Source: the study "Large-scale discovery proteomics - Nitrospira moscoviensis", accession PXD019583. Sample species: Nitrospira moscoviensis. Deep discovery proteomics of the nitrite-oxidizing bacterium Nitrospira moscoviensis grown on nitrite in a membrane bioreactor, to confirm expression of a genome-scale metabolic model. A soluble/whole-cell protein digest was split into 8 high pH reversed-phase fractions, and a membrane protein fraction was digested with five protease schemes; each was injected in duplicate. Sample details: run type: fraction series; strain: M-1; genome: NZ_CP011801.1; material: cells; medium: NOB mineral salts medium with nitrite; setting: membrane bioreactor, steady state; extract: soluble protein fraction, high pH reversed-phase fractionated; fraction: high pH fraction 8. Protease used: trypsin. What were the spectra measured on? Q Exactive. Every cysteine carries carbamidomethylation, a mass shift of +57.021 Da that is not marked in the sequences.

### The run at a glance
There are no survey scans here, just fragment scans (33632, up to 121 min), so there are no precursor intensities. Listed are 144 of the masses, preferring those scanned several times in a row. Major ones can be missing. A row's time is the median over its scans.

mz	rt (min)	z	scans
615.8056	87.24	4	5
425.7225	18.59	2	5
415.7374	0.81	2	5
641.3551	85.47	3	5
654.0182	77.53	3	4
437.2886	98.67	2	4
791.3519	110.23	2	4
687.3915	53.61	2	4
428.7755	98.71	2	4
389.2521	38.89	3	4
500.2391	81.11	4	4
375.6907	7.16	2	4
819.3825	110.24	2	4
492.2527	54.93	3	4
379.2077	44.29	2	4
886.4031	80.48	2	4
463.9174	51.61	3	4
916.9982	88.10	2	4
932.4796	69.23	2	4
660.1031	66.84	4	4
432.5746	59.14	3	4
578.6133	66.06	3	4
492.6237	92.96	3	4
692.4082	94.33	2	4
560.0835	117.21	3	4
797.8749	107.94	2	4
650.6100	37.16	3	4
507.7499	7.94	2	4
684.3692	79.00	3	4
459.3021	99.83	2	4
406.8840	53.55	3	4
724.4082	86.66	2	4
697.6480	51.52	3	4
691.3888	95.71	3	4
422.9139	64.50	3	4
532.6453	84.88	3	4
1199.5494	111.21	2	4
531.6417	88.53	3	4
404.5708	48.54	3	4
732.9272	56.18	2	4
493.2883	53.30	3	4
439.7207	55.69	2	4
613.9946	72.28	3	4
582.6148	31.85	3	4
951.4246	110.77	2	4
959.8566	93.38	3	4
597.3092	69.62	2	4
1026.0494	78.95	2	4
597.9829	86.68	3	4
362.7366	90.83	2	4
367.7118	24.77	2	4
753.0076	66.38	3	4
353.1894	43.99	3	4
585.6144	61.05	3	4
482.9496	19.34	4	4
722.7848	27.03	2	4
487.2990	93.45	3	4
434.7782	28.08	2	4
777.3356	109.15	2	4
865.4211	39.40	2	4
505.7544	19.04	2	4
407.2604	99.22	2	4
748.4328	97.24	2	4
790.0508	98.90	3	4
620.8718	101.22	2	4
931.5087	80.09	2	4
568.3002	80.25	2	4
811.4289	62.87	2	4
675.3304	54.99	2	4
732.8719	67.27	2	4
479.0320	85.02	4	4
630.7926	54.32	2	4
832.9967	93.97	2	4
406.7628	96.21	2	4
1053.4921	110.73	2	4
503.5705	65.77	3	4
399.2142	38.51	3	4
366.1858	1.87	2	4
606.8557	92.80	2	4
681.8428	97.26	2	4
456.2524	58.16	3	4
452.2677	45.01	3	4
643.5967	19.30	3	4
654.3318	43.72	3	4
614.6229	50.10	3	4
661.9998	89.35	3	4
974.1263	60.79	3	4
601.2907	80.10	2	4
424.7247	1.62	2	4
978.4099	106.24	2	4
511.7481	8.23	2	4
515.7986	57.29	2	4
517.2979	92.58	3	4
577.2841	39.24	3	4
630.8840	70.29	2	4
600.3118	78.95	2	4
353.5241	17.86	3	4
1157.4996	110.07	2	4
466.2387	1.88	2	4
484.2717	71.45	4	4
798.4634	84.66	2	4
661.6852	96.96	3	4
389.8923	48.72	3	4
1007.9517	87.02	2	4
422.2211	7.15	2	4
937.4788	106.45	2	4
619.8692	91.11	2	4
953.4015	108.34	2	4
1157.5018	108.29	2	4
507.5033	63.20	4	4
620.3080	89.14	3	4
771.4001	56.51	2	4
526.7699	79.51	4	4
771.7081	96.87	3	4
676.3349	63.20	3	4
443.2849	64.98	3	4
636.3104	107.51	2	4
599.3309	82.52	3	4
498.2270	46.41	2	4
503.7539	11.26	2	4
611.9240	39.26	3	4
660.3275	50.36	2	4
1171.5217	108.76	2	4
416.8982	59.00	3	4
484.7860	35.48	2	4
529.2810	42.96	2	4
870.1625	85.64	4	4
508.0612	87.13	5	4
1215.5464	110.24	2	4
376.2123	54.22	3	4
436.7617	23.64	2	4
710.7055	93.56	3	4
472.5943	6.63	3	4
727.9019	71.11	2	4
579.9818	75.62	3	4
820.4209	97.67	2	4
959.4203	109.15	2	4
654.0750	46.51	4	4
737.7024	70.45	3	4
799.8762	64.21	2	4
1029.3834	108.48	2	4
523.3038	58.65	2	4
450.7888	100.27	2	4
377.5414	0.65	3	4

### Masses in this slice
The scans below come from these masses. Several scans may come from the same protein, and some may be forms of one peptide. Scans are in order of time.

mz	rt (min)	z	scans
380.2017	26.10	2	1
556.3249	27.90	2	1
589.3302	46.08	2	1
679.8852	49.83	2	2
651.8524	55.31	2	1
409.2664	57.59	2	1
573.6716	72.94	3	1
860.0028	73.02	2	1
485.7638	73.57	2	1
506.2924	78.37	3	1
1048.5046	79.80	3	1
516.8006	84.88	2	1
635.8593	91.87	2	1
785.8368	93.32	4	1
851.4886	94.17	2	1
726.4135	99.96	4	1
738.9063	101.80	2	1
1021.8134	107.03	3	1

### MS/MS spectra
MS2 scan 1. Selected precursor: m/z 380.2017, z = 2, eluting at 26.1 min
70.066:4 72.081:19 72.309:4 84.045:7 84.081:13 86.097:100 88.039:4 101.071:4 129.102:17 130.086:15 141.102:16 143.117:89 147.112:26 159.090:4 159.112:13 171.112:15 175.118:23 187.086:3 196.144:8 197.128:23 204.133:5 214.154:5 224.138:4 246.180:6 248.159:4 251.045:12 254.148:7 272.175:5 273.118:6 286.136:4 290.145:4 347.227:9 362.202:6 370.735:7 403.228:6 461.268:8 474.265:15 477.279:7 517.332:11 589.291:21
Top candidate: GLDALDR
Estimated confidence: fair
Lower-ranked matches: VADALDR [speculative]
Different peptides fit this precursor.
Matched peaks for the first candidate: imm. L/I = 86.10, a2 = 143.12, y1 = 175.12, y5 = 589.29, b2 = 171.11, y4 = 474.27, y3 = 403.23, y2-NH3 = 273.12, imm. D = 88.04, b3 = 286.14, y2 = 290.15

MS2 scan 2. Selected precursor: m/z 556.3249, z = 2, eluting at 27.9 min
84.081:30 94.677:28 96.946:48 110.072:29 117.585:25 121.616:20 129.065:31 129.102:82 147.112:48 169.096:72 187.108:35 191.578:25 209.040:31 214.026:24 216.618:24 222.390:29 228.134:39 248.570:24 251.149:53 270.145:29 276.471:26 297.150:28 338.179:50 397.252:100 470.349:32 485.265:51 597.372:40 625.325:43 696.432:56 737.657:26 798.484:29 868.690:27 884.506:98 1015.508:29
Top candidate: AGVSTVTVHLK
Estimated confidence: firm
Lower-ranked matches: n/a
From: Multidrug efflux system protein (NITMOv2_0022, A0A0K2G680)
Matched peaks: y3 = 397.25, y8 = 884.51, y1-H2O = 129.10, y6 = 696.43, int. TVH = 338.18, y1 = 147.11, y5 = 597.37, b3 = 228.13, b2 = 129.07, imm. K-NH3 = 84.08, imm. H = 110.07, b4-H2O = 297.15

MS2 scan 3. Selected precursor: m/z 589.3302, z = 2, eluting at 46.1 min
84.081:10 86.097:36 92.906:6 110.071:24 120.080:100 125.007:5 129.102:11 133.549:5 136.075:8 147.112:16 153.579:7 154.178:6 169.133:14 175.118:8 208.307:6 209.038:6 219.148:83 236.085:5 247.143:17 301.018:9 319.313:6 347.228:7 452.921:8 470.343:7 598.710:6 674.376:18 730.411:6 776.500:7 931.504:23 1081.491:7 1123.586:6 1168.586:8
Top candidate: FVGSIGQAASLK
Estimated confidence: good
Lower-ranked matches: n/a
From: 3-hydroxyacid dehydrogenase (NITMOv2_4821, A0A0K2GK06)
Matched peaks: imm. F = 120.08, a2 = 219.15, imm. L/I = 86.10, y10 = 931.50, y7 = 674.38, b2 = 247.14, y1 = 147.11, y1-H2O = 129.10, imm. K-NH3 = 84.08, y3 = 347.23

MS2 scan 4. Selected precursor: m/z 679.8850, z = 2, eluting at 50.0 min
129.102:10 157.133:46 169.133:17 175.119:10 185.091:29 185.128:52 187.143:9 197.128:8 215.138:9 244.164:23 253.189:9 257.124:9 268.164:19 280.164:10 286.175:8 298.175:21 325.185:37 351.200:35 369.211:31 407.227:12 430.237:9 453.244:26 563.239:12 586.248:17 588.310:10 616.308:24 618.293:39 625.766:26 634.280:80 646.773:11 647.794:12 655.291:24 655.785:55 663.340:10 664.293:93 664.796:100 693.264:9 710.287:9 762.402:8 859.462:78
Top candidate: ALTTLPVQQYPK
Estimated confidence: firm
Lower-ranked matches: n/a
From: Multidrug efflux system protein (NITMOv2_0022, A0A0K2G680)
Matched peaks: y7 = 859.46, b2 = 185.13, a2 = 157.13, int. PVQ = 325.19, b4-H2O = 369.21, int. PVQQ = 453.24, int. PVQQY = 616.31, y2 = 244.16, b3-H2O = 268.16, y3 = 407.23, y5 = 663.34, y1-H2O = 129.10, y7 2+ = 430.24, b3 = 286.18

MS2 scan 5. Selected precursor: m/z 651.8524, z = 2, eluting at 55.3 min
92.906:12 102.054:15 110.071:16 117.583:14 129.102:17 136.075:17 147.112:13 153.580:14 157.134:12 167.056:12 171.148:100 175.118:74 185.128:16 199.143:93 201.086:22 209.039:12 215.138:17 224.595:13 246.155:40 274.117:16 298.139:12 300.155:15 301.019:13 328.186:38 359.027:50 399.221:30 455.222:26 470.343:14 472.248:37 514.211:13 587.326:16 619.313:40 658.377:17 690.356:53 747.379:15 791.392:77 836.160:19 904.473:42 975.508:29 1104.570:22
Top candidate: VVEAITAFPEAR
Estimated confidence: firm
Lower-ranked matches: n/a
From: Multidrug efflux system protein (NITMOv2_0022, A0A0K2G680)
Matched peaks: a2 = 171.15, b2 = 199.14, y7 = 791.39, y1 = 175.12, y6 = 690.36, y8 = 904.47, y5 = 619.31, y2 = 246.16, b3 = 328.19, y4 = 472.25, b4 = 399.22, y9 = 975.51, y4-NH3 = 455.22, int. EA = 201.09, y10 = 1104.57, int. IT = 215.14, int. AI = 185.13, int. VEA = 300.16, imm. E = 102.05, int. AI-CO = 157.13, int. PEA = 298.14

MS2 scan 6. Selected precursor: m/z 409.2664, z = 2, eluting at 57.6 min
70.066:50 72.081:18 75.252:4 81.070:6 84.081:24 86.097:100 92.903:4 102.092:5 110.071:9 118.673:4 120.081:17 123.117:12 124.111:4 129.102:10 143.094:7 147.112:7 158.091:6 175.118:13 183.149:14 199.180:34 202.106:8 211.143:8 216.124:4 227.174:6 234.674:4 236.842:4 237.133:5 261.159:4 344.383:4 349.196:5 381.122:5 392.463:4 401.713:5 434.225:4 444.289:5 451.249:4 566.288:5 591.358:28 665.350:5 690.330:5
Top candidate: LIFLGVR
Estimated confidence: good
Lower-ranked matches: n/a
From: Putative Exopolyphosphatase (NITMOv2_4660, A0A0K2GJB3)
Matched peaks: imm. L/I = 86.10, a2 = 199.18, y5 = 591.36, imm. V = 72.08, imm. F = 120.08, y1 = 175.12, y1-NH3 = 158.09, b2 = 227.17, y4 = 444.29, int. IF = 261.16

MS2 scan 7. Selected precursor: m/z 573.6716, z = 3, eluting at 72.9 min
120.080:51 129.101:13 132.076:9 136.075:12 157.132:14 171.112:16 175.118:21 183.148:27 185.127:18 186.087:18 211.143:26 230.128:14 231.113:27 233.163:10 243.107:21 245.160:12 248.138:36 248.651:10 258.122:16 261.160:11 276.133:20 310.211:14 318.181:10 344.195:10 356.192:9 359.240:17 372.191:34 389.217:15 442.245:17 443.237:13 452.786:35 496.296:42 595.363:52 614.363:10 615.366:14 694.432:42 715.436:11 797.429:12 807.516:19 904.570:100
Top candidate: QFLALGGQPLVVHALR
Estimated confidence: firm
Lower-ranked matches: n/a
From: 2-C-methyl-D-erythritol 4-phosphate cytidylyltransferase (ispD, A0A0K2GGX3)
Matched peaks: y8 = 904.57, y5 = 595.36, imm. F = 120.08, y4 = 496.30, y6 = 694.43, a2 = 248.14, y8 2+ = 452.79, b3-NH3 = 372.19, int. PL-CO = 183.15, int. PL = 211.14, int. GGQ = 243.11, y1 = 175.12, b2 = 276.13, y7 = 807.52, int. LA = 185.13, int. GQ = 186.09, b4-H2O = 442.25, y3 = 359.24, b2-H2O = 258.12, int. LG = 171.11, b3 = 389.22, int. PLV = 310.21, int. LA-CO = 157.13, b8-H2O = 797.43, int. FL = 261.16, y4 2+ = 248.65, int. FL-CO = 233.16, int. LGGQ = 356.19

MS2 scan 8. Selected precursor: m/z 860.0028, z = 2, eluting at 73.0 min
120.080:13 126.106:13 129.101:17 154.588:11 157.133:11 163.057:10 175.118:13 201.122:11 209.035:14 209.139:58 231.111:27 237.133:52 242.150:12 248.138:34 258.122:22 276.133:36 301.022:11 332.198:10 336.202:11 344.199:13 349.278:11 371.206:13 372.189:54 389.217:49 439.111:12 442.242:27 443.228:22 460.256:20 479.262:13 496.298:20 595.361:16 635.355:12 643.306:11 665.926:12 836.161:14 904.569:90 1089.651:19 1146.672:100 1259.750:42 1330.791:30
The same neutral mass as scan 7, at another charge and at about the same time. Recurring here: scan 7's b2, b3, y1, y4, y5 and y8.
Top candidate: QFLALGGQPLVVHALR
Estimated confidence: firm
Lower-ranked matches: n/a
From: 2-C-methyl-D-erythritol 4-phosphate cytidylyltransferase (ispD, A0A0K2GGX3)
Matched peaks: y11 = 1146.67, y8 = 904.57, int. VH-CO = 209.14, b3-NH3 = 372.19, int. VH = 237.13, b3 = 389.22, y12 = 1259.75, b2 = 276.13, a2 = 248.14, y13 = 1330.79, b4-H2O = 442.24, b2-H2O = 258.12, b4-NH3 = 443.23, y4 = 496.30, b4 = 460.26, y10 = 1089.65, y5 = 595.36, imm. F = 120.08, y1 = 175.12, b3-H2O = 371.21, int. ALG = 242.15, int. VVH = 336.20, int. FLA = 332.20

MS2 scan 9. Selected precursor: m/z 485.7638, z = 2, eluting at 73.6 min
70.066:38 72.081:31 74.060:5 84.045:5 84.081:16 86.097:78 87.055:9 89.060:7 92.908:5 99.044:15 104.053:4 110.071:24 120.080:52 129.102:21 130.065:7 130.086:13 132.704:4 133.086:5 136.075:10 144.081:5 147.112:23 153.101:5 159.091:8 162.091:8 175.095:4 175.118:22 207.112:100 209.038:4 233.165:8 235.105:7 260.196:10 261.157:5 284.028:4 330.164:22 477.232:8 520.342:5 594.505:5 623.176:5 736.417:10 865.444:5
Top candidate: SFTDLFIK
Estimated confidence: firm
Lower-ranked matches: n/a
From: Multidrug efflux system protein (NITMOv2_0022, A0A0K2G680)
Matched peaks: a2 = 207.11, imm. L/I = 86.10, imm. F = 120.08, y1 = 147.11, int. TDL = 330.16, y1-H2O = 129.10, imm. K-NH3 = 84.08, y1-NH3 = 130.09, y2 = 260.20, y6 = 736.42, int. LF-CO = 233.17, int. FTDL = 477.23, b2 = 235.11, y4 = 520.34, imm. T = 74.06, int. LF = 261.16

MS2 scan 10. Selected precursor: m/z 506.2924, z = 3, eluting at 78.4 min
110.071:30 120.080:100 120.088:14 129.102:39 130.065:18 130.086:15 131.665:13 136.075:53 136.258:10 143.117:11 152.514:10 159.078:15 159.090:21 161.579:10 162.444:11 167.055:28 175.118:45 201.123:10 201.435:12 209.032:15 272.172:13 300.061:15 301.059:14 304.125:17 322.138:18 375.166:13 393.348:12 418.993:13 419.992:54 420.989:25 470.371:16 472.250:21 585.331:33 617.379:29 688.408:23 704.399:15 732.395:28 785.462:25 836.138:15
Top candidate: RVDTLFPAVMVLR
Estimated confidence: firm
Lower-ranked matches: n/a
From: Putative Exopolyphosphatase (NITMOv2_4660, A0A0K2GJB3)
Matched peaks: b2-NH3 2+ = 120.08, y1 = 175.12, b5 = 585.33, y5 = 617.38, b6 = 732.40, y7 = 785.46, y6 = 688.41, b4 = 472.25, a6 = 704.40

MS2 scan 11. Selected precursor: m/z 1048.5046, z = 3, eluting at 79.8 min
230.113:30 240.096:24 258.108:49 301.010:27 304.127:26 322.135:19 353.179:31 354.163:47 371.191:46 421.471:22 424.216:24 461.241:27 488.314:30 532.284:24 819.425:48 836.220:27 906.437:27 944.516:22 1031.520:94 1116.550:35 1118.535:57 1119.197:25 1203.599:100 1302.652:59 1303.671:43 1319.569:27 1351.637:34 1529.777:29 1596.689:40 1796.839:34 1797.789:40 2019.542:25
Top candidate: QELAPVEDQSHISLFMEASPDSTVAATNR
Estimated confidence: good
Lower-ranked matches: n/a
From: Multidrug efflux system protein (NITMOv2_0022, A0A0K2G680)
Matched peaks: y10 = 1031.52, y11 = 1118.54, b2 = 258.11, y8 = 819.43, b3-NH3 = 354.16, b3 = 371.19, y25 2+ = 1351.64, y17 = 1796.84, b3-H2O = 353.18, a2 = 230.11, b14-H2O = 1529.78, y4 = 461.24, b4-H2O = 424.22, b2-H2O = 240.10, y5 = 532.28

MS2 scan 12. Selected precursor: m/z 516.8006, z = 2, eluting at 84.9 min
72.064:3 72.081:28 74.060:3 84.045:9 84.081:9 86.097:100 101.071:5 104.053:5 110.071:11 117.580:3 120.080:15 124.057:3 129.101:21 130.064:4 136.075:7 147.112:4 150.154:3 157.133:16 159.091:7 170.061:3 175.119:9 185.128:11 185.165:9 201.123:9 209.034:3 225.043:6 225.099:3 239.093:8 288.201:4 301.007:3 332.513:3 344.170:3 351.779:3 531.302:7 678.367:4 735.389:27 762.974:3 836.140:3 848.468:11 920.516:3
Top candidate: LAIGFGLWR
Estimated confidence: firm
Lower-ranked matches: n/a
From: Uncharacterized protein (NITMOv2_2601, A0A0K2GDT6)
Matched peaks: imm. L/I = 86.10, y6 = 735.39, a2 = 157.13, imm. F = 120.08, b2 = 185.13, y7 = 848.47, y1 = 175.12, y4 = 531.30, imm. W = 159.09, y5 = 678.37, y2-NH3 = 344.17

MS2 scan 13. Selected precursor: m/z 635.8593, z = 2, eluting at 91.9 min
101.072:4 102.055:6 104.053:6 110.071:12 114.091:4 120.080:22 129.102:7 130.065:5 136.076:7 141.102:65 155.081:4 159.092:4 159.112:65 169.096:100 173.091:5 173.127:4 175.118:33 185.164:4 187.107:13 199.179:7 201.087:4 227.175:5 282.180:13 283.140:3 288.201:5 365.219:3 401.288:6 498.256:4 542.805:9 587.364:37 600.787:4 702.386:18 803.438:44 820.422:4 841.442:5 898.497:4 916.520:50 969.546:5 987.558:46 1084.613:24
Top candidate: SVPALTDWLLR
Estimated confidence: firm
Lower-ranked matches: n/a
From: Multidrug efflux system protein (NITMOv2_0022, A0A0K2G680)
Matched peaks: b2-H2O = 169.10, a2 = 159.11, y7 = 916.52, y8 = 987.56, y6 = 803.44, y4 = 587.36, y1 = 175.12, y9 = 1084.61, y5 = 702.39, int. PAL = 282.18, b2 = 187.11, y9 2+ = 542.81, int. LL-CO = 199.18, y3 = 401.29, y2 = 288.20, int. LL = 227.18, y8-H2O = 969.55, imm. W = 159.09, int. PALTD = 498.26

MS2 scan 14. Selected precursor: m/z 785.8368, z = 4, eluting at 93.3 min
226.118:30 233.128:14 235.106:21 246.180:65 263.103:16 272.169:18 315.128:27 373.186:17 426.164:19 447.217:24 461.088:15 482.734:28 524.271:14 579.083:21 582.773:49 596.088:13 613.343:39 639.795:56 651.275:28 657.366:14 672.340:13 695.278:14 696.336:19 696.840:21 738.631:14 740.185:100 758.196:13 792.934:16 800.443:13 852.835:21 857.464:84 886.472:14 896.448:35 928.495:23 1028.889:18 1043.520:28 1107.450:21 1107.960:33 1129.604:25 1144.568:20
Top candidate: no peptide assigned

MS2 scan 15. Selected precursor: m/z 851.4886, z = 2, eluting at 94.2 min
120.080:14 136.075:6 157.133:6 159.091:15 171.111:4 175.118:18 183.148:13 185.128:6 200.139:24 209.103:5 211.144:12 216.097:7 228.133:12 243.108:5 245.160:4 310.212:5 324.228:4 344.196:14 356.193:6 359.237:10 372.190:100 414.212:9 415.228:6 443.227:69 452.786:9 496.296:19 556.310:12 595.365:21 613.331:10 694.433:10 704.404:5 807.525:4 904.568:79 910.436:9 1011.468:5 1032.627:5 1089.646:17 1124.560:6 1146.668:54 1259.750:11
Compared with scan 8, this peptide measures about 17.03 Da lighter. Recurring here: that scan's y1, y4, y5, y8, y10, y11 and y12. Moved by the same mass: scan 8's b3 to 372.19, b4 to 443.23.
Top candidate: [Gln->pyro-Glu]-QFLALGGQPLVVHALR
Estimated confidence: firm
Lower-ranked matches: n/a
From: 2-C-methyl-D-erythritol 4-phosphate cytidylyltransferase (ispD, A0A0K2GGX3)
Matched peaks: b3 = 372.19, y8 = 904.57, b4 = 443.23, y11 = 1146.67, y5 = 595.37, y4 = 496.30, y1 = 175.12, y10 = 1089.65, imm. F = 120.08, a3 = 344.20, int. PL-CO = 183.15, b5 = 556.31, int. LGG = 228.13, int. PL = 211.14, y12 = 1259.75, y3 = 359.24, y6 = 694.43, b6 = 613.33, y8 2+ = 452.79, int. LA = 185.13, int. LGGQ = 356.19, int. LA-CO = 157.13, int. PLV = 310.21, int. GGQ = 243.11, int. HA = 209.10, y9 = 1032.63, int. LG = 171.11

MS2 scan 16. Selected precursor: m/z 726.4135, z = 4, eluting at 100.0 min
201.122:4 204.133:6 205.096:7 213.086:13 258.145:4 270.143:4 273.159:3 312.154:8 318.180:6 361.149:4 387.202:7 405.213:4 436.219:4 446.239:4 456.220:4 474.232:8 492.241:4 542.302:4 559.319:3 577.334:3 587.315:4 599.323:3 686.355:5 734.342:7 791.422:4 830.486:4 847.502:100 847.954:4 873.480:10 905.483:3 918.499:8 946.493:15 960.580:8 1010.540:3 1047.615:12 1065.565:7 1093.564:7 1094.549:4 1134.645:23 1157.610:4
Top candidate: LRPVLMTSAATVFGHLPLVLVSGPGAAAR as its M+1 isotope
Estimated confidence: tentative
Lower-ranked matches: n/a
From: Multidrug efflux system protein (NITMOv2_0022, A0A0K2G680), if the peptide is right
Matched peaks: y8 = 686.36, b15 2+ = 791.42, y6 = 542.30, y7 = 599.32

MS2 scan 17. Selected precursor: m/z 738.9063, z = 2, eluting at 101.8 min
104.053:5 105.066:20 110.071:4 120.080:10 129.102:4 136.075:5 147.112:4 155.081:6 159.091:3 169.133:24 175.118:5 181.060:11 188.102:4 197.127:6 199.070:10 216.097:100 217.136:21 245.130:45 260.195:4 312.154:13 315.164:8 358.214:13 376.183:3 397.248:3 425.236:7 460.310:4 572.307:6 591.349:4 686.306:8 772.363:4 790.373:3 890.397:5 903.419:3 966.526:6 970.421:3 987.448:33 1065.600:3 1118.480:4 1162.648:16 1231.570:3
Top candidate: SQVPVDLFMSILK
Estimated confidence: firm
Lower-ranked matches: n/a
From: 3-hydroxyacid dehydrogenase (NITMOv2_4821, A0A0K2GK06)
Matched peaks: b2 = 216.10, int. VP-CO = 169.13, y10 = 1162.65, int. PVD = 312.15, imm. F = 120.08, b2-NH3 = 199.07, b3 = 315.16, int. PVDL = 425.24, y8 = 966.53, int. VP = 197.13, int. PVDLF = 572.31, imm. M = 104.05, y4 = 460.31, y5 = 591.35, a2 = 188.10, y2 = 260.20, y1-H2O = 129.10, y1 = 147.11, int. DLF = 376.18, y9 = 1065.60

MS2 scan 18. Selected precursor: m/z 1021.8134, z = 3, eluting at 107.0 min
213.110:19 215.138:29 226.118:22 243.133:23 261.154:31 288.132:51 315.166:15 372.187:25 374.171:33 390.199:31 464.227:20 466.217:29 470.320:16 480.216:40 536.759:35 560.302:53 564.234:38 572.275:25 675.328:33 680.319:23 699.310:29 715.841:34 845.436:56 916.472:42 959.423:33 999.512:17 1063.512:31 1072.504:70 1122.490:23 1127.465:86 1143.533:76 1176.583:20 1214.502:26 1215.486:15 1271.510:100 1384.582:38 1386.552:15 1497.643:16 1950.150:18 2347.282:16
Top candidate: no peptide assigned

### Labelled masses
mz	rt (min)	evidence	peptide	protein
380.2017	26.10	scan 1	GLDALDR (uncertain)	-
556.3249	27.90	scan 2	AGVSTVTVHLK	Multidrug efflux system protein (A0A0K2G680)
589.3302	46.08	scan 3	FVGSIGQAASLK	3-hydroxyacid dehydrogenase (A0A0K2GK06)
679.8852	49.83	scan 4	ALTTLPVQQYPK	Multidrug efflux system protein (A0A0K2G680)
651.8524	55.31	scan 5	VVEAITAFPEAR	Multidrug efflux system protein (A0A0K2G680)
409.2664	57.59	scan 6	LIFLGVR	Putative Exopolyphosphatase (A0A0K2GJB3)
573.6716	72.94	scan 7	QFLALGGQPLVVHALR	ispD
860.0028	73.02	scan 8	QFLALGGQPLVVHALR	ispD
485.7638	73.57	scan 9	SFTDLFIK	Multidrug efflux system protein (A0A0K2G680)
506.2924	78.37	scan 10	RVDTLFPAVMVLR	Putative Exopolyphosphatase (A0A0K2GJB3)
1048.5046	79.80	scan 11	QELAPVEDQSHISLFMEASPDSTVAATNR	Multidrug efflux system protein (A0A0K2G680)
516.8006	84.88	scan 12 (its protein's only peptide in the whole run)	LAIGFGLWR	Uncharacterized protein (A0A0K2GDT6) (rests on one peptide)
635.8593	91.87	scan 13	SVPALTDWLLR	Multidrug efflux system protein (A0A0K2G680)
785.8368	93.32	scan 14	unassigned	-
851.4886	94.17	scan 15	[Gln->pyro-Glu]-QFLALGGQPLVVHALR	ispD
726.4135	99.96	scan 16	LRPVLMTSAATVFGHLPLVLVSGPGAAAR as its M+1 isotope (uncertain)	Multidrug efflux system protein (A0A0K2G680), if the peptide is right
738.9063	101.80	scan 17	SQVPVDLFMSILK	3-hydroxyacid dehydrogenase (A0A0K2GK06)
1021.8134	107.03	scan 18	unassigned	-

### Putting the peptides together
- Scans 2, 4, 5, 9, 11 and 13: 6 peptides of Multidrug efflux system protein (NITMOv2_0022, A0A0K2G680). These scans cover residues 3-10, 29-40, 87-97, 151-161, 549-577 and 582-593 of its 1031 residues. Scan 16 may belong here too.
- Scans 3 and 17: 2 peptides of 3-hydroxyacid dehydrogenase (NITMOv2_4821, A0A0K2GK06). These scans cover residues 157-168 and 192-204 of its 289 residues.
- Scans 6 and 10: 2 peptides of Putative Exopolyphosphatase (NITMOv2_4660, A0A0K2GJB3). These scans cover residues 116-122 and 267-279 of its 517 residues.